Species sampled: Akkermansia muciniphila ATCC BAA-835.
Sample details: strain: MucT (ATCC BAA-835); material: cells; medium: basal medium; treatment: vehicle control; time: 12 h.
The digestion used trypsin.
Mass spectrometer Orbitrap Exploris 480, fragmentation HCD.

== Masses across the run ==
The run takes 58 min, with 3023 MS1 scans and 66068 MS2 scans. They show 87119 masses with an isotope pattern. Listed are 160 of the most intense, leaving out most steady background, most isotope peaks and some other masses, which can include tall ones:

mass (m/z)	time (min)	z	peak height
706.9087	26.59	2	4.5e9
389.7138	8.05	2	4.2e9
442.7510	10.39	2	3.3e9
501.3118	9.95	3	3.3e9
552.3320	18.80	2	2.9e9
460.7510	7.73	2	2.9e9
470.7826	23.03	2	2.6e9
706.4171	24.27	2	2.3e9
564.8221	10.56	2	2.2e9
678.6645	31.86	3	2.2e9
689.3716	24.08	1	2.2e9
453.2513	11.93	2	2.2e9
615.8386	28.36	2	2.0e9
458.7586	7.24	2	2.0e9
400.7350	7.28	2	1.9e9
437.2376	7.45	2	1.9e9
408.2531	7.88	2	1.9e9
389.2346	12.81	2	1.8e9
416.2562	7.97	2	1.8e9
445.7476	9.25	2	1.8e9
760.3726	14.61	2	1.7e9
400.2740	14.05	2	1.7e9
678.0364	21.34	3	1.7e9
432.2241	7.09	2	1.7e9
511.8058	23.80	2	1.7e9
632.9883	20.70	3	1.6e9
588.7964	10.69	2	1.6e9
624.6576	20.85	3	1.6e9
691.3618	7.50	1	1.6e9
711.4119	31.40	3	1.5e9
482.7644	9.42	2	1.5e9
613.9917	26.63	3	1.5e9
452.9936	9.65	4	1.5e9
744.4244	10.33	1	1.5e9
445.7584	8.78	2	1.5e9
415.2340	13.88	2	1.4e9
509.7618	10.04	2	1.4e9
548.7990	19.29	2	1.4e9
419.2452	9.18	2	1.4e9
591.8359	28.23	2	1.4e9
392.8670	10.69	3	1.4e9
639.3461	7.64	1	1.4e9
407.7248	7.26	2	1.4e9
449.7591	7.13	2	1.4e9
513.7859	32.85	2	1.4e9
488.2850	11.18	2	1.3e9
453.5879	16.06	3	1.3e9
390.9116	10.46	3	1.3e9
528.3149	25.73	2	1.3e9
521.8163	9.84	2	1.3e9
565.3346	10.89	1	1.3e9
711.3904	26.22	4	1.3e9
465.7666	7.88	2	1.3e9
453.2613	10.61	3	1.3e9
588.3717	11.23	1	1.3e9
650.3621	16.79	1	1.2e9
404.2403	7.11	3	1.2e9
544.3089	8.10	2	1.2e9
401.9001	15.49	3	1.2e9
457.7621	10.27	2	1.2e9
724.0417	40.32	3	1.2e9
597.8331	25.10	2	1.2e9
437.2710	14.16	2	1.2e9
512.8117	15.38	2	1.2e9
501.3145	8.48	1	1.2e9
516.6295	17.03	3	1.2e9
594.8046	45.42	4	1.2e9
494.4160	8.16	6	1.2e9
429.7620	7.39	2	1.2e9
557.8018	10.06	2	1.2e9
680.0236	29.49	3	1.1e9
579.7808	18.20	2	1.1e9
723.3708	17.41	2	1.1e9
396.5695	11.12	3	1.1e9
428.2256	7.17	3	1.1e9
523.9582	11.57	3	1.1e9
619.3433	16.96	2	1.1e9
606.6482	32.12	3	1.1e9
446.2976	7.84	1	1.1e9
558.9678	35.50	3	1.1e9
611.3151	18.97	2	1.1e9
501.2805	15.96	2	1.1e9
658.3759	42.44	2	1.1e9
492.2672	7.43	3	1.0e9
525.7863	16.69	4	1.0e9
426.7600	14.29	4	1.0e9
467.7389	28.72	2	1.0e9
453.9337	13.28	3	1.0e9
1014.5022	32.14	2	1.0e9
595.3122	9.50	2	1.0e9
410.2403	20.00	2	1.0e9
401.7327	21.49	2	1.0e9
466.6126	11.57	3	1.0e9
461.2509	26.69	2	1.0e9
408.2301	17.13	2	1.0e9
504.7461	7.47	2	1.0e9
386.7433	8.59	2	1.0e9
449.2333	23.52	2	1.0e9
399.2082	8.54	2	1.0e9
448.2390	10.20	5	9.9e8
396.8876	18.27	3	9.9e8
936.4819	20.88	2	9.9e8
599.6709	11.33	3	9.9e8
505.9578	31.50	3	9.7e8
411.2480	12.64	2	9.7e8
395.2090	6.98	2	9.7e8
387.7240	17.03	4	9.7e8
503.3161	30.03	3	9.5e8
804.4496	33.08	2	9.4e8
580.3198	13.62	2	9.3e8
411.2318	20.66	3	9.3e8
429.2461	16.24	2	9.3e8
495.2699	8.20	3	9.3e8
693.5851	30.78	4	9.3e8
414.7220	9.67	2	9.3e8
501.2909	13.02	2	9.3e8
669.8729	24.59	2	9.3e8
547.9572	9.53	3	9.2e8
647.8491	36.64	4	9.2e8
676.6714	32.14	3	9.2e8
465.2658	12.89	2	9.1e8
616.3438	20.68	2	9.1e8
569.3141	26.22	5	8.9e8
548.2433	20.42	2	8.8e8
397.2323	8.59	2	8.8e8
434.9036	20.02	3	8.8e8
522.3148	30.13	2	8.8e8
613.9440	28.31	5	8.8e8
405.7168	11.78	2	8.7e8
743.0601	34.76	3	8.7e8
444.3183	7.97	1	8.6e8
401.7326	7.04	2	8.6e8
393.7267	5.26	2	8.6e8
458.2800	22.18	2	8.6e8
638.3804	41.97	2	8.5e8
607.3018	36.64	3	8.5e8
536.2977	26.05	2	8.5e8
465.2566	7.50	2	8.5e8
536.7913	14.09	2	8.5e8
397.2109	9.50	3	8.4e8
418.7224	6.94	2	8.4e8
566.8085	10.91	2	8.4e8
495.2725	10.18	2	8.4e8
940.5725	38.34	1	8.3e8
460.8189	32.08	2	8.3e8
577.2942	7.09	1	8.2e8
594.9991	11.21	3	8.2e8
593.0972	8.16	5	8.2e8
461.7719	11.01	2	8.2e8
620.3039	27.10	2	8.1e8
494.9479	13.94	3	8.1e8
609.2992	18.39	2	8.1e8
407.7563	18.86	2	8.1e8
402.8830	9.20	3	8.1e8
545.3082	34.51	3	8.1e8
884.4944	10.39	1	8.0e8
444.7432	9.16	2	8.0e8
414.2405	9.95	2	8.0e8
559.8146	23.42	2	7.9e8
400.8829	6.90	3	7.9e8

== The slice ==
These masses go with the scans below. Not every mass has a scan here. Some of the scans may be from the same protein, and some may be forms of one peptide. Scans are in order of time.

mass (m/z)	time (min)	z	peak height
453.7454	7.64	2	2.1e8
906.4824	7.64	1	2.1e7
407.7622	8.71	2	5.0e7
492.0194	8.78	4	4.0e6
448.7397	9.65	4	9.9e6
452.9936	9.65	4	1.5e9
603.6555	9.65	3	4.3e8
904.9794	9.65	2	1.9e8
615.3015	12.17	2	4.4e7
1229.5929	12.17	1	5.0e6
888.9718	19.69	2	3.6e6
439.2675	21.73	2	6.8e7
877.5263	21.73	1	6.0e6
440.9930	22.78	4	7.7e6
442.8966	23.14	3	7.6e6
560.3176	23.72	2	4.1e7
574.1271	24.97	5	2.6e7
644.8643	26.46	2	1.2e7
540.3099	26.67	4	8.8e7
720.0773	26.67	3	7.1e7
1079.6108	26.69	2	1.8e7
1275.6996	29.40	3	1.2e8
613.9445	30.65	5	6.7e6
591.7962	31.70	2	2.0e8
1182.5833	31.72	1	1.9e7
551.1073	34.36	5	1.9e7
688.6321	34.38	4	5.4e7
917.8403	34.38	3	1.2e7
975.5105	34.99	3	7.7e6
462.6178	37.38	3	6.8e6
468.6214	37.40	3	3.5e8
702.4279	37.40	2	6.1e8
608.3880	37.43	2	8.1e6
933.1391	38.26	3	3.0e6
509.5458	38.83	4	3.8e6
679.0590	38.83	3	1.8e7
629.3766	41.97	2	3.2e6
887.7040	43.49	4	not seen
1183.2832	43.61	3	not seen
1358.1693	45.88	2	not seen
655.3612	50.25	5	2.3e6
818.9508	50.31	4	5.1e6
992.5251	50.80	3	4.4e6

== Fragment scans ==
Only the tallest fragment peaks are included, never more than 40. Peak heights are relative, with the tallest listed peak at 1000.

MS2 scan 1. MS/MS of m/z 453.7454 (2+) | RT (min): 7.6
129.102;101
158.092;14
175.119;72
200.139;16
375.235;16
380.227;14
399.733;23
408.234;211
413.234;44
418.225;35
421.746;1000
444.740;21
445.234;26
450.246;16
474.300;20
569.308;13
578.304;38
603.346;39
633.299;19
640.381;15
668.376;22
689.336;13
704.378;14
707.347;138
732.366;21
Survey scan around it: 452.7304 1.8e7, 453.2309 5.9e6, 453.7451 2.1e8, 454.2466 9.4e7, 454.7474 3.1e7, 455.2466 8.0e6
Sequences that fit:
- AKEQFQR (firm)
From: Elongation factor Tu (tuf, B2UQY9)
Assigned peaks: y5 (707.347), y1 (175.119), y4 (578.304), y6^2+ (418.225), precursor-17^2+ (445.234), b6 (732.366), precursor-18^2+ (444.740), y3 (450.246), b2 (200.139), y1-17 (158.092), y5-18 (689.336)

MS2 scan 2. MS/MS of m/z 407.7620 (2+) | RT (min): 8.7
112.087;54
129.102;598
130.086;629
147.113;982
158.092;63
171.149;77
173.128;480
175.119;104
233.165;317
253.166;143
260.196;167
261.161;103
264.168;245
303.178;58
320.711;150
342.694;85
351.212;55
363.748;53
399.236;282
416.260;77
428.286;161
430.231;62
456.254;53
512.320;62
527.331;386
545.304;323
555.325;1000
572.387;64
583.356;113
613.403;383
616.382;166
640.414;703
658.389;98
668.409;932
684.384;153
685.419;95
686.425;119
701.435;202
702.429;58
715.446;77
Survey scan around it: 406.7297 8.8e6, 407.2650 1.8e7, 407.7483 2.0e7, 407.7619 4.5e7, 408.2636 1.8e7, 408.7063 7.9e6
Sequences that fit:
- IERGVIK (firm)
From: Elongation factor Tu (tuf, B2UQY9)
Assigned peaks: b5 (555.325), y1 (147.113), b6 (668.409), a6 (640.414), y1-17 (130.086), y1-18 (129.102), a5 (527.331), b3 (399.236), y6 (701.435), y2 (260.196), y5 (572.387), y6^2+ (351.212), imm R-17 (112.087), b4 (456.254)

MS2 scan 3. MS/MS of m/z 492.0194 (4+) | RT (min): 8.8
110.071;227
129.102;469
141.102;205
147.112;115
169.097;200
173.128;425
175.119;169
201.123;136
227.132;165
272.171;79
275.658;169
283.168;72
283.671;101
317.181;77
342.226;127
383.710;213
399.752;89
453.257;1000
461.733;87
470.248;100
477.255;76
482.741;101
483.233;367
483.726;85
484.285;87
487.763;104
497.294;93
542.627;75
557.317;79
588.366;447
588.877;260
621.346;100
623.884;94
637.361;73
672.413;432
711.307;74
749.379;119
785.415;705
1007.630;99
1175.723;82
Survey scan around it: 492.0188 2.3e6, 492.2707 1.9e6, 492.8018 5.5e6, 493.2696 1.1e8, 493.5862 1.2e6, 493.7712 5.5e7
Sequences that fit:
- RNKPHVNVGTIGHVDHGK (tentative)
From: Elongation factor Tu (tuf, B2UQY9), if the peptide is right
Assigned peaks: y1-18 (129.102), imm H (110.071), y7 (749.379), y1 (147.112), precursor-17^4+ (487.763), b5^2+ (317.181), b12^2+ (637.361)

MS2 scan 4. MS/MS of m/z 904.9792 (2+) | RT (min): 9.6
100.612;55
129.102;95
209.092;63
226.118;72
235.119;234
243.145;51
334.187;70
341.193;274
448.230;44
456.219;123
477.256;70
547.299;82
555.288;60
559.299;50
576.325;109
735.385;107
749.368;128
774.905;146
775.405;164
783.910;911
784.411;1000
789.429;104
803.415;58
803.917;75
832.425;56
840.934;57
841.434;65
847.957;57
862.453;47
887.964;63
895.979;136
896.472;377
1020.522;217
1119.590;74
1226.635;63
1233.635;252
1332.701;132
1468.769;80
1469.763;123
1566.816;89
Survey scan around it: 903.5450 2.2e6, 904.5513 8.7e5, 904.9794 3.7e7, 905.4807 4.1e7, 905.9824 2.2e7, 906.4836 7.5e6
Sequences that fit:
- NKPHVNVGTIGHVDHGK (firm)
From: Elongation factor Tu (tuf, B2UQY9)
Assigned peaks: y15^2+ isotope (784.411), y15^2+ (783.910), precursor-17^2+ (896.472), y3 (341.193), y12 (1233.635), internal PH (235.119), y10 (1020.522), y15-18^2+ isotope (775.405), y15-18^2+ (774.905), precursor-18^2+ (895.979), y13 (1332.701), y7 (749.368), y14 (1469.763), y4 (456.219), b5 (576.325), y14^2+ (735.385), b7 (789.429), y1-18 (129.102), y15 (1566.816), internal PHVNV (547.299), b14 (1468.769), b15^2+ isotope (803.917), y11 (1119.590), b2-17 (226.118), b4 (477.256), internal PHV (334.187), y5 (555.288), b15^2+ (803.415), y16^2+ (847.957), b2 (243.145), y8 (862.453), internal PHVN (448.230)

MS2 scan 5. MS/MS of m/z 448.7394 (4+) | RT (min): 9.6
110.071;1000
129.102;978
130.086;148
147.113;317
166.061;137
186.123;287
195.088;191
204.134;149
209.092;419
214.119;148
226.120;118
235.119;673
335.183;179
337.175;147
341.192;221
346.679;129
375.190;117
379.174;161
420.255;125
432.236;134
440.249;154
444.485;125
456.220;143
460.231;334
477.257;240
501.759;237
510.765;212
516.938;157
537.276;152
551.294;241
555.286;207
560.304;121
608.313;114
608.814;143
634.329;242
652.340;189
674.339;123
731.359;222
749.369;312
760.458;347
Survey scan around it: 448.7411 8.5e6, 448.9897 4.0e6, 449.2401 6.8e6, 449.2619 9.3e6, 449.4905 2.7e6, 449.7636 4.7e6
Sequences that fit:
- N(-17.03)KPHVNVGTIGHVDHGK (tentative)
- NKPHVN(-17.03)VGTIGHVDHGK (speculative)
From: Elongation factor Tu (tuf, B2UQY9), if the peptide is right
Assigned peaks, taking the likeliest candidate: imm H (110.071), y1-18 (129.102), internal PH (235.119), b2-17 (209.092), b4 (460.231), y1 (147.113), y7 (749.369), y2-18 (186.123), y11-18^2+ (551.294), y10-18^2+ (501.759), y7-18 (731.359), y3 (341.192), y10^2+ (510.765), y5 (555.286), internal GH (195.088), y5-18 (537.276), y2 (204.134), internal VN (214.119), y1-17 (130.086), b6^2+ (337.175), y12-17^2+ (608.814), y4 (456.220), a4 (432.236), y6^2+ (346.679), precursor-17^4+ (444.485), y6-18 (674.339), y11^2+ (560.304), b2 (226.120), y7^2+ (375.190), y12-18^2+ (608.313)

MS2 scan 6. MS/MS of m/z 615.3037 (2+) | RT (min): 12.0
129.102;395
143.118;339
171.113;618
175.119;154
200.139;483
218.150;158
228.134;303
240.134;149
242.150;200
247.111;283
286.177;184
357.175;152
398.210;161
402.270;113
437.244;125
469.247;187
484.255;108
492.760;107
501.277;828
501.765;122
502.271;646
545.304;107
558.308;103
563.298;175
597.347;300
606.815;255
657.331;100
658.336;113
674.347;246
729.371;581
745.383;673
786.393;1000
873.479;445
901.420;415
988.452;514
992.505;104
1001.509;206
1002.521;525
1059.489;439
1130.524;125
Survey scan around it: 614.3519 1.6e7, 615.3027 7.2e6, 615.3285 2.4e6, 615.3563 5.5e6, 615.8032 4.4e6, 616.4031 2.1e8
Sequences that fit:
- VAASDGPMPQTR (firm)
From: Elongation factor Tu (tuf, B2UQY9)
Assigned peaks: y7 (786.393), y4 (501.277), b2 (171.113), y6 (729.371), y9 (988.452), y10 (1059.489), y8 (901.420), a2 (143.118), b3 (242.150), y1 (175.119), y11 (1130.524), y4-17 (484.255)

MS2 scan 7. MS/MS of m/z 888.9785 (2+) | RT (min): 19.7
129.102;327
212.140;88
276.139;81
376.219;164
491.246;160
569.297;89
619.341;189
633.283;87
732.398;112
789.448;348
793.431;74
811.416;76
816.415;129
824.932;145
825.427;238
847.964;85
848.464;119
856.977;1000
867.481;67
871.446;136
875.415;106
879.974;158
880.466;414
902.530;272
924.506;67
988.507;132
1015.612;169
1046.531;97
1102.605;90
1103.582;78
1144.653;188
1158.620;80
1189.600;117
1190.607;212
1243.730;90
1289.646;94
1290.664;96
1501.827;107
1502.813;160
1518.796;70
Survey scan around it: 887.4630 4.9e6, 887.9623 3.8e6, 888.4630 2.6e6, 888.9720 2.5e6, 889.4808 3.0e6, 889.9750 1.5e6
Sequences that fit:
- KM(+15.99)EEVEIIGIKDTQK (firm)
From: Elongation factor Tu (tuf, B2UQY9)
Assigned peaks: precursor-64^2+ (856.977), precursor-17^2+ (880.466), y7 (789.448), y1-18 (129.102), y8 (902.530), y14^2+ isotope (825.427), y5 (619.341), y10 (1144.653), y9 (1015.612), y3 (376.219), y4 (491.246), precursor-18^2+ (879.974), y14^2+ (824.932), b8 (988.507), y14-17^2+ (816.415), y13 (1501.827), b7 (875.415), y11 (1243.730), b5-64 (569.297), b2-64 (212.140), b5 (633.283), b2 (276.139), b10 (1158.620), b7-64 (811.416), b8-64 (924.506)

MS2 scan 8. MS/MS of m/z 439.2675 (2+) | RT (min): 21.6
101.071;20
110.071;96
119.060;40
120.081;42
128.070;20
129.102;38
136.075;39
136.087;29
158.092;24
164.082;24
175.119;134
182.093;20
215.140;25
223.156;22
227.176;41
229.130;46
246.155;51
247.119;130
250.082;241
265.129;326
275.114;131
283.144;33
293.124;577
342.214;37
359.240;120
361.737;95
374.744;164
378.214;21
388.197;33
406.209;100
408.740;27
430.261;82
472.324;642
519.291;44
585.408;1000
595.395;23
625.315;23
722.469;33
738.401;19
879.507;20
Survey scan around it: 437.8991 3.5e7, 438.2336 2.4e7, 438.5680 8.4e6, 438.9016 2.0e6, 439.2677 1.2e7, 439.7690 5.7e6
Sequences that fit:
- (+26.02)-EHILLAR (good)
From: Elongation factor Tu (tuf, B2UQY9)
Assigned peaks: y5 (585.408), y4 (472.324), b2 (293.124), a2 (265.129), y1 (175.119), b2-18 (275.114), y3 (359.240), b3 (406.209), imm H (110.071), y6^2+ (361.737), precursor-18^2+ (430.261), y2 (246.155), y2-17 (229.130), b4 (519.291), internal IL (227.176), y3-17 (342.214), y6 (722.469), b3-18 (388.197), y1-17 (158.092), a3 (378.214), a1 (128.070)

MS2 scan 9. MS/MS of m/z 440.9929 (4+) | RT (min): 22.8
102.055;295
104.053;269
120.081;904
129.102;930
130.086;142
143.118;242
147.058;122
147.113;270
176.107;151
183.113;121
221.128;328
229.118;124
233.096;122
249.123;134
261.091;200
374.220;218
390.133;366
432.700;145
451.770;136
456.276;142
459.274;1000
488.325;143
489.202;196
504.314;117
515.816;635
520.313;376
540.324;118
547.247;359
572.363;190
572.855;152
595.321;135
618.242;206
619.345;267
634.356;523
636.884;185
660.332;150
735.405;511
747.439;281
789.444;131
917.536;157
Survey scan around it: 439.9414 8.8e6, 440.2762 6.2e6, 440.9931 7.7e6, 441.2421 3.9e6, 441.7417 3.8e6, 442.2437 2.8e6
Sequences that fit: no confident match

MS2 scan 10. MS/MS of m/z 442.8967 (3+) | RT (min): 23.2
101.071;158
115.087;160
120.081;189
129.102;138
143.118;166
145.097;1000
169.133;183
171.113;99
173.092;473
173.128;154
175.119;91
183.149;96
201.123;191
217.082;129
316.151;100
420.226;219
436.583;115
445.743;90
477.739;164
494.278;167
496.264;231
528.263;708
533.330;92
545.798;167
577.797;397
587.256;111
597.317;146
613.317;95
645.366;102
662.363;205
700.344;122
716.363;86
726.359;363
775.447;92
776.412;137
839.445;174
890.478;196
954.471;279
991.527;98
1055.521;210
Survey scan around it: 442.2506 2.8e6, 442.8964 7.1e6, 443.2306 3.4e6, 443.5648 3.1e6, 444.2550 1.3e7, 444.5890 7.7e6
Sequences that fit:
- TAVTDIEM(+15.99)FRK (firm)
From: Elongation factor Tu (tuf, B2UQY9)
Assigned peaks: a2 (145.097), y8^2+ (528.263), b2 (173.092), y9^2+ (577.797), y5 (726.359), y7 (954.471), y8-64^2+ (496.264), y6^2+ (420.226), y8 (1055.521), y5-64 (662.363), y7-64 (890.478), internal VT (201.123), imm F (120.081), y6 (839.445), y9-64^2+ (545.798), internal AV-28 (143.118), y7^2+ (477.739), internal VT-28 (173.128), y4 (597.317), y1-18 (129.102), internal TD (217.082), internal VTD (316.151), internal AV (171.113), y8-64 (991.527), y10^2+ (613.317), y6-64 (775.447), y7-64^2+ (445.743)

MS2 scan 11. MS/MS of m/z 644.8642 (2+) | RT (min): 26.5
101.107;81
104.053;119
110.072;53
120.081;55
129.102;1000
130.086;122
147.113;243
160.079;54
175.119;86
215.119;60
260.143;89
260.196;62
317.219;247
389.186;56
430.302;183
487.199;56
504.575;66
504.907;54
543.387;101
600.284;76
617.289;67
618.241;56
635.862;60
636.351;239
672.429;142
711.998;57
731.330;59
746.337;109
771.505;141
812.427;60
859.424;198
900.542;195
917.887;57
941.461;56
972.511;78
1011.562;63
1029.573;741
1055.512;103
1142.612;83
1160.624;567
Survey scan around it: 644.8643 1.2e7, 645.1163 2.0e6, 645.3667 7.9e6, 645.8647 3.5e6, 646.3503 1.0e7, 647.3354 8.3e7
Sequences that fit:
- KMEEVEIIGIK (firm)
From: Elongation factor Tu (tuf, B2UQY9)
Assigned peaks: y1-18 (129.102), y10 (1160.624), y3 (317.219), y1 (147.113), precursor-17^2+ (636.351), b7 (859.424), y8 (900.542), y4 (430.302), y6 (672.429), y7 (771.505), y1-17 (130.086), imm M (104.053), b6 (746.337), y5 (543.387), b2 (260.143), b10 (1142.612), a1 (101.107), b8 (972.511), y2 (260.196), precursor-18^2+ (635.862), b3 (389.186)

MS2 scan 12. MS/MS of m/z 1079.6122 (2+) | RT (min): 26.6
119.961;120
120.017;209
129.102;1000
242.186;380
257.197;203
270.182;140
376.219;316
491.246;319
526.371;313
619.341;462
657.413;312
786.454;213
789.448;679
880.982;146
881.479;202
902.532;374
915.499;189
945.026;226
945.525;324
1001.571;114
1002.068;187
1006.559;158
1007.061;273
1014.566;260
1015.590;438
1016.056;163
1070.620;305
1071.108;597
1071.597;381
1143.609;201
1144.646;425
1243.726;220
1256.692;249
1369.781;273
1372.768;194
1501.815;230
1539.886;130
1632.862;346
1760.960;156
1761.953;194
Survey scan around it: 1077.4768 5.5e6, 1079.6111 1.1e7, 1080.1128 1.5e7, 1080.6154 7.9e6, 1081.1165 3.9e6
Relative to scan 7, this peptide measures about 381.27 Da heavier. Shared peaks include scan 7's y3, y4, y5, y7, y8, y11 and y13. Shifted by that mass: that scan's b2 to 657.413 (b6 here), b5 to 1014.566 (b9 here), b7 to 1256.692 (b11 here), b8 to 1369.781 (b12 here), b10 to 1539.886 (b14 here).
Sequences that fit:
- GVIKKMEEVEIIGIKDTQK (firm)
From: Elongation factor Tu (tuf, B2UQY9)
Assigned peaks: a2 (129.102), y7 (789.448), precursor-17^2+ (1071.108), y5 (619.341), a3 (242.186), y8 (902.532), y14 (1632.862), y16^2+ isotope (945.525), y4 (491.246), y3 (376.219), b5 (526.371), b6 (657.413), b18^2+ isotope (1007.061), b12 (1369.781), b9 (1014.566), b11 (1256.692), y13 (1501.815), y16^2+ (945.026), y11 (1243.726), b7 (786.454), internal KK (257.197), y15^2+ isotope (881.479), b10 (1143.609), y12 (1372.768), y15 isotope (1761.953), b8 (915.499), y17^2+ isotope (1002.068), b18^2+ (1006.559), y15 (1760.960), y15^2+ (880.982), b3 (270.182), b14 (1539.886), y17^2+ (1001.571)

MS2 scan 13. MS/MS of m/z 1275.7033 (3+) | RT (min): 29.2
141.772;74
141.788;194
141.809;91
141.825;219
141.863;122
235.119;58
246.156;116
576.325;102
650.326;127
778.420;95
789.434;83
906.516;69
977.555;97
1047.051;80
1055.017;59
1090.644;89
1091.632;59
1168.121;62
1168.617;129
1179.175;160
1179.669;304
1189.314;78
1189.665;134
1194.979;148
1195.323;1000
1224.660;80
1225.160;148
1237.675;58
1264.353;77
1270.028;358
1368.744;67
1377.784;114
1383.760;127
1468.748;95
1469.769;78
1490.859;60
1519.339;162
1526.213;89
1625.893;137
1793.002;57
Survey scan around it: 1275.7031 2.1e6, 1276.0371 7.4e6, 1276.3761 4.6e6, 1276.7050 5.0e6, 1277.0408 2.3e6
Relative to scan 4, this peptide measures about 2016.14 Da heavier. The peaks in common include that scan's b5, b7 and b14.
Sequences that fit:
- NKPHVNVGTIGHVDHGKTSLTAAITSVLAKKGFAEAR (good)
From: Elongation factor Tu (tuf, B2UQY9)
Assigned peaks: precursor-17^3+ (1270.028), y23^2+ isotope (1179.669), y23^2+ (1179.175), b24^2+ isotope (1225.160), b23^2+ isotope (1168.617), y6 (650.326), y2 (246.156), y13 (1377.784), b5 (576.325), y9 (977.555), b14 (1468.748), y7 (778.420), y10 (1090.644), b7 (789.434), b24^2+ (1224.660), y8 (906.516), b23^2+ (1168.121), y14 (1490.859)

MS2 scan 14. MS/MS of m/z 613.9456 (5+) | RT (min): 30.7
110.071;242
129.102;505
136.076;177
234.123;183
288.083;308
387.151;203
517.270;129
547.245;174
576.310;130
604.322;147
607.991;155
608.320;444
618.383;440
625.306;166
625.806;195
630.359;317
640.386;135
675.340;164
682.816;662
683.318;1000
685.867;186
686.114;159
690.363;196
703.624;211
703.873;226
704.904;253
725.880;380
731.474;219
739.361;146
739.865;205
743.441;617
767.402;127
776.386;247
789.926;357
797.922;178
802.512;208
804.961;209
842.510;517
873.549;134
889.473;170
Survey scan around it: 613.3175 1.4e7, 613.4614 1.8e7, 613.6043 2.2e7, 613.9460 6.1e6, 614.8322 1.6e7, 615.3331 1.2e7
Sequences that fit:
- NKPHVNVGTIGHVDHGKTSLTAAITSVLAK (tentative)
From: Elongation factor Tu (tuf, B2UQY9), if the peptide is right
Assigned peaks: y1-18 (129.102), y6 (618.383), imm H (110.071), y7 (731.474), y8 (802.512), y9 (873.549)

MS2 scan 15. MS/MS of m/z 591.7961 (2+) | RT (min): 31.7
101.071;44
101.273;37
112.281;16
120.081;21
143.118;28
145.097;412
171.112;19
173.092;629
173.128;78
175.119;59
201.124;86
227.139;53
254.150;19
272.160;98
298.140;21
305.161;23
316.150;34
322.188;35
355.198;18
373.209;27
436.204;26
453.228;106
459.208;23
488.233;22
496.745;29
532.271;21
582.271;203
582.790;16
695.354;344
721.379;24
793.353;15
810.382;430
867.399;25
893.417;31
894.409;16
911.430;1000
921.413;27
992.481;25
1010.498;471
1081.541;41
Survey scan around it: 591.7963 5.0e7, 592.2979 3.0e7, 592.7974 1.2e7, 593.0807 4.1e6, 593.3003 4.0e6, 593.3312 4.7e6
Compared with scan 10, the neutral mass is about 144.09 Da lighter. Shared peaks include that scan's b2. Shifted by that mass: that scan's y4 to 453.228 (y3 here), y5 to 582.271 (y4 here), y6 to 695.354 (y5 here), y7 to 810.382 (y6 here), y8 to 911.430 (y7 here).
Sequences that fit:
- TAVTDIEMFR (firm)
From: Elongation factor Tu (tuf, B2UQY9)
Assigned peaks: y7 (911.430), b2 (173.092), y8 (1010.498), y6 (810.382), a2 (145.097), y5 (695.354), y4 (582.271), y3 (453.228), b3 (272.160), internal VT (201.124), internal VT-28 (173.128), y1 (175.119), y9 (1081.541), y2 (322.188), internal VTD (316.150), y7-18 (893.417), y8-18^2+ (496.745), internal AV-28 (143.118), b4 (373.209), y3-17 (436.204), y8-18 (992.481), internal TDIE (459.208), y2-17 (305.161), b5 (488.233), y9-18^2+ (532.271), imm F (120.081), internal VTD-18 (298.140), internal AV (171.112), b3-18 (254.150), b4-18 (355.198), precursor-18^2+ (582.790), y7-17 (894.409), y6-17 (793.353)

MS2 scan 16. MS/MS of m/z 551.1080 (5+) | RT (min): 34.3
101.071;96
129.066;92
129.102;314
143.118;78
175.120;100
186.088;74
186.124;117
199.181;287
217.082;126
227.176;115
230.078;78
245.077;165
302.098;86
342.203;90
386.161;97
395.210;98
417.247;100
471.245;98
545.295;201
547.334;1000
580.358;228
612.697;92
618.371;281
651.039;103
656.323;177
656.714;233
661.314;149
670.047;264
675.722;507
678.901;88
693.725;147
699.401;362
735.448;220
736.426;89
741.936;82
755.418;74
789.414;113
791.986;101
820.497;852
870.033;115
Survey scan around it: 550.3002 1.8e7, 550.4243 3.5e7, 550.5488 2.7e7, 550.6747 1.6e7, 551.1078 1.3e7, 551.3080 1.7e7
Sequences that fit:
- LLDEGQAGDNVGLLLRGLKKEDIER (firm)
From: Elongation factor Tu (tuf, B2UQY9)
Assigned peaks: y14^3+ (547.334), y14^2+ (820.497), y18^3+ (675.722), y19^3+ (699.401), a2 (199.181), y16^3+ (618.371), y17^3+ (656.714), y15^3+ (580.358), y12^2+ (735.448), b6 (656.323), internal DE (245.077), y5 (661.314), internal DE-28 (217.082), y15^2+ (870.033), b2 (227.176), y6 (789.414), y13^2+ (791.986), y3 (417.247), y1 (175.120), b4 (471.245), y6^2+ (395.210), imm Q (101.071), internal AG (129.066), b3 (342.203), y11^2+ (678.901), internal DEG (302.098), internal DN (230.078), internal GQ (186.088)

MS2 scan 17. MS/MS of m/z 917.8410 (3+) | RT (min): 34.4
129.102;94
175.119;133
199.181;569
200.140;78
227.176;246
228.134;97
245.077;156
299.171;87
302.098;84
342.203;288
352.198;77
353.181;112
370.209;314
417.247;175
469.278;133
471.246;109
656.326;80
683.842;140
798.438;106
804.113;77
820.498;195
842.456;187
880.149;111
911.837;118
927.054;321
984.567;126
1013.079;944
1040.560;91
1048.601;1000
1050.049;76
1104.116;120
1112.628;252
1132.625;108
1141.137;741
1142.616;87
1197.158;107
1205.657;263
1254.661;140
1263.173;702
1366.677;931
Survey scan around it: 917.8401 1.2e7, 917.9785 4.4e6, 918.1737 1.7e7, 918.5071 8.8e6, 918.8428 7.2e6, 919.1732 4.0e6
Same neutral mass as scan 16, at another charge and at about the same time. Recurring here: that scan's b2, b3, b4, b6, y1, y3 and y14^2+.
Sequences that fit:
- LLDEGQAGDNVGLLLRGLKKEDIER (good)
From: Elongation factor Tu (tuf, B2UQY9)
Assigned peaks: y19^2+ (1048.601), y18^2+ (1013.079), y21^2+ (1141.137), y23^2+ (1263.173), a2 (199.181), y16^2+ (927.054), b3 (342.203), y22^2+ (1205.657), y20^2+ (1112.628), b2 (227.176), y14^2+ (820.498), y23^3+ (842.456), y3 (417.247), internal DE (245.077), y23-17^2+ (1254.661), y1 (175.119), y17^2+ (984.567), y20-17^2+ (1104.116), precursor-18^3+ (911.837), y24^3+ (880.149), b4 (471.246), y21-17^2+ (1132.625), internal DEG (302.098), b6 (656.326), y22^3+ (804.113)
Likely also present: QVAAVPGTAFGASGEGFLR [z=2] - b2 (228.134), b3 (299.171), b4 (370.209), b5 (469.278), y14 (1366.677)

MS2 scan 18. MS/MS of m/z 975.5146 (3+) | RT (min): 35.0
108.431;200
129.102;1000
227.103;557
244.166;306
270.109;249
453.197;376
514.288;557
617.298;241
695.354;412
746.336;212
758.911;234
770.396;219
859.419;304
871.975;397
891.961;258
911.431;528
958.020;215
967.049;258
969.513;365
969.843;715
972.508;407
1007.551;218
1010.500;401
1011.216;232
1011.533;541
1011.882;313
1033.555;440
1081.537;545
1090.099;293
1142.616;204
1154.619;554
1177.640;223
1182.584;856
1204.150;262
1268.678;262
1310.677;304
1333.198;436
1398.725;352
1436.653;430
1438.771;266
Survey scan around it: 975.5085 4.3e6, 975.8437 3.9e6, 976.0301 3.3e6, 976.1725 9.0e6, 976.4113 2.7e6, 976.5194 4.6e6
Against scan 11, this peptide measures about 1635.81 Da heavier. Recurring here: that scan's b6, b7, b8 and b10.
Sequences that fit:
- KMEEVEIIGIKDTQKTAVTDIEMFR (firm)
From: Elongation factor Tu (tuf, B2UQY9)
Assigned peaks: y10 (1182.584), precursor-17^3+ (969.843), y20^2+ (1154.619), y9 (1081.537), y7 (911.431), y18^2+ (1033.555), y23^2+ (1333.198), y5 (695.354), b8 (972.508), y8 (1010.500), b15^2+ (871.975), precursor-18^3+ (969.513), y24^2+ (1398.725), b7 (859.419), y11 (1310.677), y19^2+ (1090.099), y21^2+ (1204.150), y22^2+ (1268.678), y15^2+ (891.961), b5 (617.298), y13^2+ (770.396), b18^2+ (1007.551), b17^2+ (958.020), b6 (746.336), b10 (1142.616)

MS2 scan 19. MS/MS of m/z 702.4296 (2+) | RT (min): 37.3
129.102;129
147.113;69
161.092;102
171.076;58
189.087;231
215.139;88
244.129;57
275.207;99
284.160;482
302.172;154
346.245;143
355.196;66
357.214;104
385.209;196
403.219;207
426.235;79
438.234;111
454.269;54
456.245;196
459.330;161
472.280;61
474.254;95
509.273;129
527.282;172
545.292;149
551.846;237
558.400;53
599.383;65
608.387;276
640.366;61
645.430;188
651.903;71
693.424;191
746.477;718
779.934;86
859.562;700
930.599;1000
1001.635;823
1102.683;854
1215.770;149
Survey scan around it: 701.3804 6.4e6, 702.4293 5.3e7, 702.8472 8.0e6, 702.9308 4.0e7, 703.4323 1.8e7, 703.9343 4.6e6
Sequences that fit:
- TSLTAAITSVLAKK (firm)
From: Elongation factor Tu (tuf, B2UQY9)
Assigned peaks: y9 (930.599), y11 (1102.683), y10 (1001.635), y7 (746.477), y8 (859.562), b3-18 (284.160), y12^2+ (608.387), y11^2+ (551.846), b2 (189.087), b4 (403.219), b5-18 (456.245), b4-18 (385.209), precursor-18^2+ (693.424), y6 (645.430), b6-18 (527.282), y4 (459.330), b3 (302.172), b6 (545.292), y12 (1215.770), y3 (346.245), y1-18 (129.102), internal LTAA (357.214), a2 (161.092), y2 (275.207), b5 (474.254), internal LT (215.139), y13^2+ (651.903), y1 (147.113), y12-18^2+ (599.383), b7-18 (640.366), b2-18 (171.076), internal TAA (244.129), y5 (558.400)

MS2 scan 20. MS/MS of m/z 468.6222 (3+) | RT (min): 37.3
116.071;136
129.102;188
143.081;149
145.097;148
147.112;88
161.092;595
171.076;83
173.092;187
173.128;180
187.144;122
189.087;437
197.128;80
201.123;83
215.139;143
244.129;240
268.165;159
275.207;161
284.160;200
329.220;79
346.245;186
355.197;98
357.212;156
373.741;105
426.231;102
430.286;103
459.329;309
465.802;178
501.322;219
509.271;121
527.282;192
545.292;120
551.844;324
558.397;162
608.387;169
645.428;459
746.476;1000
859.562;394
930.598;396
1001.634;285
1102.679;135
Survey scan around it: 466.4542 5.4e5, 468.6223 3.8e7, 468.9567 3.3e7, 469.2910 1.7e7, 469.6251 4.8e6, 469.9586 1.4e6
The same neutral mass as scan 19, in a different charge state and at about the same time. The peaks in common include that scan's y6, y7, y8, y9, y10, y11, y11^2+ and y12^2+.
Sequences that fit:
- TSLTAAITSVLAKK (firm)
From: Elongation factor Tu (tuf, B2UQY9)
Assigned peaks: y7 (746.476), a2 (161.092), y6 (645.428), b2 (189.087), y9 (930.598), y8 (859.562), y11^2+ (551.844), y4 (459.329), y10 (1001.634), internal TAA (244.129), y10^2+ (501.322), b3-18 (284.160), b6-18 (527.282), y1-18 (129.102), internal TA (173.092), y3 (346.245), internal SL-28 (173.128), y9^2+ (465.802), y12^2+ (608.387), y5 (558.397), y2 (275.207), internal LTAA (357.212), internal AA (143.081), internal TA-28 (145.097), internal LT (215.139), y11 (1102.679), internal LT-28 (187.144), b6 (545.292), y7^2+ (373.741), y8^2+ (430.286), y1 (147.112), b2-18 (171.076), internal SL (201.123), internal LT-18 (197.128), y3-17 (329.220)

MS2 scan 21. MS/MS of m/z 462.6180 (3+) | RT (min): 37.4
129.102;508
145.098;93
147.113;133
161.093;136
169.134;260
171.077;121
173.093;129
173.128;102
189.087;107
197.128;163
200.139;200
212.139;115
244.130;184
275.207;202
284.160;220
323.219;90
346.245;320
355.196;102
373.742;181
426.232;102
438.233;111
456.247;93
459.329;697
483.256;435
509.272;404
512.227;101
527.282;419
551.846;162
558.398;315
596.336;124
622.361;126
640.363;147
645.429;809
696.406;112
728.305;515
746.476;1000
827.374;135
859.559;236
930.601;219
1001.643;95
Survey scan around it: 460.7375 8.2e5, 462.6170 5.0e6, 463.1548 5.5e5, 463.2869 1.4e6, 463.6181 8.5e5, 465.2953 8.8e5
Sequences that fit:
- T(-18.01)SLTAAITSVLAKK (tentative)
- TS(-18.01)LTAAITSVLAKK (speculative)
- TSLT(-18.01)AAITSVLAKK (speculative)
From: Elongation factor Tu (tuf, B2UQY9)
Assigned peaks, taking the likeliest candidate: y7 (746.476), y6 (645.429), y4 (459.329), y1-18 (129.102), b6 (527.282), b6-18 (509.272), y3 (346.245), y5 (558.398), y8 (859.559), b3 (284.160), y9 (930.601), y2 (275.207), internal AK (200.139), internal TAA (244.130), y7^2+ (373.742), y11^2+ (551.846), b7 (640.363), internal TS-28 (161.093), y1 (147.113), internal TA (173.093), b7-18 (622.361), b2 (171.077), b5-18 (438.233), internal TS (189.087), y10 (1001.643), internal TA-28 (145.098), b5 (456.247), y6^2+ (323.219)

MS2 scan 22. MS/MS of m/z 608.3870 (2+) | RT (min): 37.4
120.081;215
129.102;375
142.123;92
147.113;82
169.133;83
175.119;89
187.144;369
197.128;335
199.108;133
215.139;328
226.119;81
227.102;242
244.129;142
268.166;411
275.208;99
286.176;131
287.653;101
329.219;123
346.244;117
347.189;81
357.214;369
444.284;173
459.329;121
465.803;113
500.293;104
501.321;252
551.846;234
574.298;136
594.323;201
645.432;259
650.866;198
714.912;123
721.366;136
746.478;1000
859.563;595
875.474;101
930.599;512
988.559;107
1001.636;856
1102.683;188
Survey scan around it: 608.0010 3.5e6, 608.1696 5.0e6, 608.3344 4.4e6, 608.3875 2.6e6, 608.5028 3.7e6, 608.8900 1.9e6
Against scan 19, this peptide measures about 188.09 Da lighter. Recurring here: scan 19's y4, y6, y7, y8, y9, y10, y11 and y11^2+. Shifted by that mass: scan 19's b4 to 215.139 (b2 here), b5 to 286.176 (b3 here), b6 to 357.214 (b4 here).
Sequences that fit:
- LTAAITSVLAKK (firm)
From: Elongation factor Tu (tuf, B2UQY9)
Assigned peaks: y7 (746.478), y10 (1001.636), y8 (859.563), y9 (930.599), b3-18 (268.166), y1-18 (129.102), a2 (187.144), b4 (357.214), b2-18 (197.128), b2 (215.139), y6 (645.432), y10^2+ (501.321), y11^2+ (551.846), y11 (1102.683), internal TAA (244.129), b3 (286.176), y3-17 (329.219), y4 (459.329), y3 (346.244), y9^2+ (465.803), y2 (275.208), y1 (147.113), internal TAA-18 (226.119)

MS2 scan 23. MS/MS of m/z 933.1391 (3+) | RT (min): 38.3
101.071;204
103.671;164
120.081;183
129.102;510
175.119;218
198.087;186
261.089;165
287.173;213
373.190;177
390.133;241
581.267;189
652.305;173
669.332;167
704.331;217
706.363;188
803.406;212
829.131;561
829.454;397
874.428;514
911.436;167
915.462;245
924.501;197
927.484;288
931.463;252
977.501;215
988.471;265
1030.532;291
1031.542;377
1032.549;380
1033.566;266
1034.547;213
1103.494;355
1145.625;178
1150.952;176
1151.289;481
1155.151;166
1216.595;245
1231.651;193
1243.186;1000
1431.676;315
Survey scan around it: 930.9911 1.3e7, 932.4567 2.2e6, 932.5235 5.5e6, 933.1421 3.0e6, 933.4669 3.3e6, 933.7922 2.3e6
Sequences that fit:
- MEEVEIIGIKDTQ(+0.98)KTAVTDIEMFR (tentative)
From: Elongation factor Tu (tuf, B2UQY9), if the peptide is right
Assigned peaks: b3 (390.133), y1 (175.119), y17^2+ (977.501), imm F (120.081), y7 (911.436), b2 (261.089)

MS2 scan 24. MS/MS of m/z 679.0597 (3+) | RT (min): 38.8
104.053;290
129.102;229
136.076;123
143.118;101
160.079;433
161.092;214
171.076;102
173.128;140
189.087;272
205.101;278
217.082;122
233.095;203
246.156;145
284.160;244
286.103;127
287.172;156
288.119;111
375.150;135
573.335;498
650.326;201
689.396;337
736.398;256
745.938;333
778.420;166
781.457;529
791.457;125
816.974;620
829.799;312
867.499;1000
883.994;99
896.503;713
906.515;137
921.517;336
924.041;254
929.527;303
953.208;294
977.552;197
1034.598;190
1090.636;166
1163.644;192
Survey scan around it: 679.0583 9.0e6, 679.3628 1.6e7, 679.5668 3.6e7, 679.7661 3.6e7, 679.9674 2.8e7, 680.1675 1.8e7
Against scan 20, the neutral mass is about 631.31 Da heavier. The peaks in common include scan 20's b2. Moved by the same mass, divided by the ion's charge: scan 20's y1 to 778.420 (y7 here), y2 to 906.515 (y8 here), y3 to 977.552 (y9 here), y4 to 1090.636 (y10 here), y7^2+ to 689.396 (y13^2+ here).
Sequences that fit:
- TSLTAAITSVLAKKGFAEAR (firm)
From: Elongation factor Tu (tuf, B2UQY9)
Assigned peaks: y17^2+ (867.499), y16^2+ (816.974), y15^2+ (781.457), y13^2+ (689.396), y14^2+ (745.938), b2 (189.087), y18^2+ (924.041), b3-18 (284.160), a2 (161.092), y6 (650.326), y9 (977.552), y7 (778.420), y10 (1090.636), y2 (246.156), y8 (906.515), b2-18 (171.076)
Likely also present: MTSSEAVSIDLNRPMKEVLKELGKYPVTTR [z=5] - b2 (233.095), y5 (573.335), y6 (736.398), y8 (921.517), y9 (1034.598), y10 (1163.644)

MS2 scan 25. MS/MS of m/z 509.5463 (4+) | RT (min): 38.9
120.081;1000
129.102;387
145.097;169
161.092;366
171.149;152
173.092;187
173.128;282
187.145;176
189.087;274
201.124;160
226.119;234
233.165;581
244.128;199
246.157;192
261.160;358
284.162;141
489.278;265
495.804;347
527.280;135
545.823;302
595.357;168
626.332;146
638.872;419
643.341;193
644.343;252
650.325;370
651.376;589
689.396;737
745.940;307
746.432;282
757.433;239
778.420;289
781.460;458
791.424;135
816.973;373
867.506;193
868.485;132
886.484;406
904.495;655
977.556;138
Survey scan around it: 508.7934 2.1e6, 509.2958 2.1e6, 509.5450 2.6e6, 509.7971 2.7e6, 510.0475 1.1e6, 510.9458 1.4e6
Same neutral mass as scan 24, at another charge and at about the same time. Shared peaks include scan 24's y6, y7, y9, y13^2+, y14^2+, y15^2+, y16^2+ and y17^2+.
Sequences that fit:
- TSLTAAITSVLAKKGFAEAR (firm)
From: Elongation factor Tu (tuf, B2UQY9)
Assigned peaks: imm F (120.081), y13^2+ (689.396), y15^2+ (781.460), y12^2+ (638.872), y16^2+ (816.973), y6 (650.325), a2 (161.092), y14^2+ (745.940), y10^2+ (545.823), y7 (778.420), internal SL-28 (173.128), b2 (189.087), y9^2+ (489.278), internal TAA-18 (226.119), internal TAA (244.128), y17^2+ (867.506), y2 (246.157), internal TA (173.092), internal TA-28 (145.097), y11^2+ (595.357), internal SL (201.124), b3-18 (284.162), y9 (977.556), b6-18 (527.280)

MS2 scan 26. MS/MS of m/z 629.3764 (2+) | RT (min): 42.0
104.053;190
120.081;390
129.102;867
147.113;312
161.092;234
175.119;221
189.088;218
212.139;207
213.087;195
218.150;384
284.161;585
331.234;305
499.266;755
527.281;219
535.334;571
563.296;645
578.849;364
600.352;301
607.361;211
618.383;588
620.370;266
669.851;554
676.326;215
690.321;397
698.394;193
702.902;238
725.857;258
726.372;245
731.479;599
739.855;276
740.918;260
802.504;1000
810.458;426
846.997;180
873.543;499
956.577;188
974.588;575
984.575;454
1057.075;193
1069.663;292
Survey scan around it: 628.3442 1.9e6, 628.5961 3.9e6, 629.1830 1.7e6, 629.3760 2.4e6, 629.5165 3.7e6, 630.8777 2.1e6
Against scan 19, this peptide measures about 146.11 Da lighter. Recurring here: scan 19's b2 and y1. Shifted by that mass, divided by the ion's charge: scan 19's y11 to 956.577 (y10 here), y12 to 1069.663 (y11 here), y12^2+ to 535.334 (y11^2+ here), y13^2+ to 578.849 (y12^2+ here).
Sequences that fit:
- TSLT(-18.01)AAITSVLAK (good)
From: Elongation factor Tu (tuf, B2UQY9)
Assigned peaks: y8 (802.504), y1-18 (129.102), y6 (618.383), b3-18 (284.161), y11^2+ (535.334), y9 (873.543), y2 (218.150), y12^2+ (578.849), y1 (147.113), y3 (331.234), y11 (1069.663), precursor-18^2+ (620.370), a2 (161.092), b6 (527.281), b2 (189.088), y10 (956.577)

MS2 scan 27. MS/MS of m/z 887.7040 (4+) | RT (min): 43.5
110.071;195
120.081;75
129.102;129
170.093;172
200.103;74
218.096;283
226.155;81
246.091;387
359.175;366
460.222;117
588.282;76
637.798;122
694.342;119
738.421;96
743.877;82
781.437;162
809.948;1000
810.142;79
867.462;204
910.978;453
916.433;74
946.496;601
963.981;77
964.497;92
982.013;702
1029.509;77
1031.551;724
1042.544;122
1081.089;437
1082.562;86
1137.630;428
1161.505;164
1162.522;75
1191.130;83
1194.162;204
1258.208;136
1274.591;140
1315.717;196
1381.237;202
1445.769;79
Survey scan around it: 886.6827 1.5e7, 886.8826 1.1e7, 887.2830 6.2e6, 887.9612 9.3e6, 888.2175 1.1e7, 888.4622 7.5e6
Sequences that fit:
- NMITGAAQMDGAILVVAASDGPMPQTREHILLAR (good)
From: Elongation factor Tu (tuf, B2UQY9)
Assigned peaks: y14^2+ (809.948), y19^2+ (1031.551), y18^2+ (982.013), y17^2+ (946.496), y16^2+ (910.978), y20^2+ (1081.089), y21^2+ (1137.630), b2 (246.091), b3 (359.175), a2 (218.096), y15^2+ (867.462), y22^2+ (1194.162), y26^2+ (1381.237), y25^2+ (1315.717), imm H (110.071), b12 (1161.505), y13^2+ (781.437), b13 (1274.591), y24^2+ (1258.208), b4 (460.222), b6 (588.282), internal AQ (200.103)

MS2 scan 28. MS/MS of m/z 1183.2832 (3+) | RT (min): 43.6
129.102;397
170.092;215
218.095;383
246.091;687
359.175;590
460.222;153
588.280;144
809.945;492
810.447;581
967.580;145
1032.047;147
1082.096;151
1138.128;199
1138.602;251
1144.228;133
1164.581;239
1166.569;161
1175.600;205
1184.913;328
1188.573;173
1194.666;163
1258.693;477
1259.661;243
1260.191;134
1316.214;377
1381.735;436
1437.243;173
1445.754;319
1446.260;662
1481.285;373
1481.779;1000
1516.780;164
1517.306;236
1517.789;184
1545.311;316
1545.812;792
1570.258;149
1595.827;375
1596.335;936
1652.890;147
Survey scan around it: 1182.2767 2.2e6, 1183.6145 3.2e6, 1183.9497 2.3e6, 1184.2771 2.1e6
The same neutral mass as scan 27, in a different charge state and at about the same time. The peaks in common include scan 27's b2, b3, b4, b6 and y14^2+.
Sequences that fit:
- NMITGAAQMDGAILVVAASDGPMPQTREHILLAR (tentative)
From: Elongation factor Tu (tuf, B2UQY9), if the peptide is right
Assigned peaks: b2 (246.091), b3 (359.175), y14^2+ isotope (810.447), y14^2+ (809.945), a2 (218.095), b4 (460.222), b6 (588.280)

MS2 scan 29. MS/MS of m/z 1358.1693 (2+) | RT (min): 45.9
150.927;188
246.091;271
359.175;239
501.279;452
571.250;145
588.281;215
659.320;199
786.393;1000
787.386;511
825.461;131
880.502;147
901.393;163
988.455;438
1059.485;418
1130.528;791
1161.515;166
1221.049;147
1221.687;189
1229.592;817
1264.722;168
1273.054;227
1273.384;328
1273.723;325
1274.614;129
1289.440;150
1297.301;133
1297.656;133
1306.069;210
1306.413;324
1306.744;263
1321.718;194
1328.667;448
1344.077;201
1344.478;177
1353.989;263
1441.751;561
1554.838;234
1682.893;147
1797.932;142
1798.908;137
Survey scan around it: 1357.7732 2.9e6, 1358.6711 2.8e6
Compared with scan 27, the neutral mass is about 832.46 Da lighter. Shared peaks include scan 27's b2, b3, b6 and b12.
Sequences that fit:
- NMITGAAQMDGAILVVAASDGPMPQTR (firm)
From: Elongation factor Tu (tuf, B2UQY9)
Assigned peaks: y7 (786.393), y12 (1229.592), y11 (1130.528), y14 (1441.751), b8 (787.386), y4 (501.279), y13 (1328.667), y9 (988.455), y10 (1059.485), b2 (246.091), b3 (359.175), y15 (1554.838), b6 (588.281), b7 (659.320), b12 (1161.515), b9-17 (901.393), y17 (1682.893), b6-17 (571.250), y18 (1797.932)

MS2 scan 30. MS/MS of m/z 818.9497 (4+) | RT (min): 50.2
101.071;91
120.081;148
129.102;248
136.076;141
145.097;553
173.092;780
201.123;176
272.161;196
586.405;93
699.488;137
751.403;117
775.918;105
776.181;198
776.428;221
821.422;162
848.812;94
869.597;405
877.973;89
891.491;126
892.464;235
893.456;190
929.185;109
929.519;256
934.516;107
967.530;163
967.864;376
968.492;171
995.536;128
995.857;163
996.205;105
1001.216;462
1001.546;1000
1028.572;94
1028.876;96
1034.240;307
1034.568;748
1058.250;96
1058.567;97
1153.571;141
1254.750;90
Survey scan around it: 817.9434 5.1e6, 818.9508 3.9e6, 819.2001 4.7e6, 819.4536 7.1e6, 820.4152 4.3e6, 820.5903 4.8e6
Sequences that fit:
- TAVTDIEMFRKLLDEGQAGDNVGLLLRGLK (good)
From: Elongation factor Tu (tuf, B2UQY9)
Assigned peaks: y27^3+ isotope (1001.546), b2 (173.092), y28^3+ isotope (1034.568), a2 (145.097), y27^3+ (1001.216), y8 (869.597), y26^3+ isotope (967.864), y28^3+ (1034.240), y25^3+ isotope (929.519), y1-18 (129.102), b3 (272.161), internal VT (201.123), y26^3+ (967.530), imm F (120.081), y6 (699.488), y24^3+ (891.491), b13-17^2+ (751.403), y25^3+ (929.185), y18^2+ (934.516), y5 (586.405), imm Q (101.071), y12 (1254.750), y17^2+ (877.973)

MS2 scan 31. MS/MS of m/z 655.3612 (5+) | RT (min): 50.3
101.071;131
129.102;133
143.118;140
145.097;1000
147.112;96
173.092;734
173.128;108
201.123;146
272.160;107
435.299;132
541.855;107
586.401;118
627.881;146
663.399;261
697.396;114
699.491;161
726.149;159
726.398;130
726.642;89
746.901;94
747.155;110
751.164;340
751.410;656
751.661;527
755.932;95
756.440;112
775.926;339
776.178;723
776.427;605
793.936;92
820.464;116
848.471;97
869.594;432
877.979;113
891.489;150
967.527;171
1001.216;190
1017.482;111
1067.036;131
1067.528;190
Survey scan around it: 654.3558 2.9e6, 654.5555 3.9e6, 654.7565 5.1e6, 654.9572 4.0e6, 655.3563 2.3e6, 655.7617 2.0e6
Same neutral mass as scan 30, in a different charge state and at about the same time. Recurring here: that scan's b3, y5, y6, y8, y17^2+, y24^3+, y26^3+ and y27^3+.
Sequences that fit:
- TAVTDIEMFRKLLDEGQAGDNVGLLLRGLK (firm)
From: Elongation factor Tu (tuf, B2UQY9)
Assigned peaks: a2 (145.097), b2 (173.092), b13-17^2+ (751.410), y8 (869.594), y13^2+ (663.399), y27^3+ (1001.216), y26^3+ (967.527), y6 (699.491), y24^3+ (891.489), y12^2+ (627.881), internal VT (201.123), y1-18 (129.102), y8^2+ (435.299), imm Q (101.071), y5 (586.401), y16^2+ (820.464), y17^2+ (877.979), y15^2+ isotope (756.440), internal VT-28 (173.128), y10^2+ (541.855), b3 (272.160), y23^3+ (848.471), y1 (147.112), y15^2+ (755.932)

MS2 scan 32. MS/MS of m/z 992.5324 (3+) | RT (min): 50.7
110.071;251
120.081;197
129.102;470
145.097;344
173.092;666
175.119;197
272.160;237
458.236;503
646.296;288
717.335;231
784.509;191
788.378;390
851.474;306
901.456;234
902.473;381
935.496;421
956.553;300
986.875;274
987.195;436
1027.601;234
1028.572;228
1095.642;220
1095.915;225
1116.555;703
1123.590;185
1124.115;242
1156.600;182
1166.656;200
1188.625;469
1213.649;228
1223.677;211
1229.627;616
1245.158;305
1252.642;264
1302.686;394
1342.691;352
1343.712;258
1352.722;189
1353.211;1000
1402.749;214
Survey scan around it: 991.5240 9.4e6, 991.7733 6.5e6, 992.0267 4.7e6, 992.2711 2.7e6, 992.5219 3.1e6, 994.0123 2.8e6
Against scan 15, the neutral mass is about 1793.00 Da heavier. Recurring here: scan 15's b2, b3 and y1.
Sequences that fit:
- TAVTDIEMFRKLLDEGQ(+0.98)AGDNVGLLLR (fair)
From: Elongation factor Tu (tuf, B2UQY9), if the peptide is right
Assigned peaks: b2 (173.092), y13 (1342.691), a2 (145.097), y9 (956.553), y24-18^2+ (1343.712), b3 (272.160), b16-18^2+ (901.456), y10 (1027.601), y12 (1213.649), y1 (175.119), imm F (120.081), y7 (784.509), y24^2+ (1352.722), y20^2+ (1123.590)

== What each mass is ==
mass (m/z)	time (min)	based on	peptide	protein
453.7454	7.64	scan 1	AKEQFQR	tuf
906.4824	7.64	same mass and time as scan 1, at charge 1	AKEQFQR	tuf
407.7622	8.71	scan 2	IERGVIK	tuf
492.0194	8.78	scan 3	RNKPHVNVGTIGHVDHGK (uncertain)	tuf, if the peptide is right
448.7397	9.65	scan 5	N(-17.03)KPHVNVGTIGHVDHGK (only a guess)	tuf, if the peptide is right
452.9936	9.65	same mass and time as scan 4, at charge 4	NKPHVNVGTIGHVDHGK	tuf
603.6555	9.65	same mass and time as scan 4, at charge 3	NKPHVNVGTIGHVDHGK	tuf
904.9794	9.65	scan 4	NKPHVNVGTIGHVDHGK	tuf
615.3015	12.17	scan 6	VAASDGPMPQTR	tuf
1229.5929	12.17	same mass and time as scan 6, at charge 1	VAASDGPMPQTR	tuf
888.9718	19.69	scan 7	KM(+15.99)EEVEIIGIKDTQK	tuf
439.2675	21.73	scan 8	(+26.02)-EHILLAR	tuf
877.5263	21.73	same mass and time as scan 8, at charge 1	(+26.02)-EHILLAR	tuf
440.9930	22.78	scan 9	unknown	-
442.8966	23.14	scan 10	TAVTDIEM(+15.99)FRK	tuf
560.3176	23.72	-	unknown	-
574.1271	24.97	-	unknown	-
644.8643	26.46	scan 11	KMEEVEIIGIK	tuf
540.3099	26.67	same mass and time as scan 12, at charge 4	GVIKKMEEVEIIGIKDTQK	tuf
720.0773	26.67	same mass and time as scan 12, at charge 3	GVIKKMEEVEIIGIKDTQK	tuf
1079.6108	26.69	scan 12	GVIKKMEEVEIIGIKDTQK	tuf
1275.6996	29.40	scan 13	NKPHVNVGTIGHVDHGKTSLTAAITSVLAKKGFAEAR	tuf
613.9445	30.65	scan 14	NKPHVNVGTIGHVDHGKTSLTAAITSVLAK (uncertain)	tuf, if the peptide is right
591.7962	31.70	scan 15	TAVTDIEMFR	tuf
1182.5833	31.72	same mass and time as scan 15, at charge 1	TAVTDIEMFR	tuf
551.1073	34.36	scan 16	LLDEGQAGDNVGLLLRGLKKEDIER	tuf
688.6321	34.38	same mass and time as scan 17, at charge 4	LLDEGQAGDNVGLLLRGLKKEDIER	tuf
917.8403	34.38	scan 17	LLDEGQAGDNVGLLLRGLKKEDIER	tuf
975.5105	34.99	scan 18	KMEEVEIIGIKDTQKTAVTDIEMFR	tuf
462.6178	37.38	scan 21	T(-18.01)SLTAAITSVLAKK (site uncertain)	tuf
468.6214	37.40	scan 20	TSLTAAITSVLAKK	tuf
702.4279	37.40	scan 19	TSLTAAITSVLAKK	tuf
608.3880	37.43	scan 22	LTAAITSVLAKK	tuf
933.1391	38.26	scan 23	MEEVEIIGIKDTQ(+0.98)KTAVTDIEMFR (only a guess)	tuf, if the peptide is right
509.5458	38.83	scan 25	TSLTAAITSVLAKKGFAEAR	tuf
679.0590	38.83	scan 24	TSLTAAITSVLAKKGFAEAR	tuf
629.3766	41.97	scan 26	TSLT(-18.01)AAITSVLAK	tuf
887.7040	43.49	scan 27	NMITGAAQMDGAILVVAASDGPMPQTREHILLAR	tuf
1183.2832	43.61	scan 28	NMITGAAQMDGAILVVAASDGPMPQTREHILLAR (uncertain)	tuf, if the peptide is right
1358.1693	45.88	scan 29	NMITGAAQMDGAILVVAASDGPMPQTR	tuf
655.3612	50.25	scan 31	TAVTDIEMFRKLLDEGQAGDNVGLLLRGLK	tuf
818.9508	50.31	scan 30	TAVTDIEMFRKLLDEGQAGDNVGLLLRGLK	tuf
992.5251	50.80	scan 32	TAVTDIEMFRKLLDEGQ(+0.98)AGDNVGLLLR (uncertain)	tuf, if the peptide is right

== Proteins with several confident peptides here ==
- Scans 1, 2, 4, 6, 7, 8, 10, 11, 12, 13, 15, 16, 17, 18, 19, 20, 21, 22, 24, 25, 26, 27, 29, 30 and 31: 20 peptides of Elongation factor Tu (tuf, B2UQY9). These scans cover residues 2-45, 91-124 and 232-289 of its 394 residues. Scans 3, 5, 14, 23, 28 and 32 may belong here too.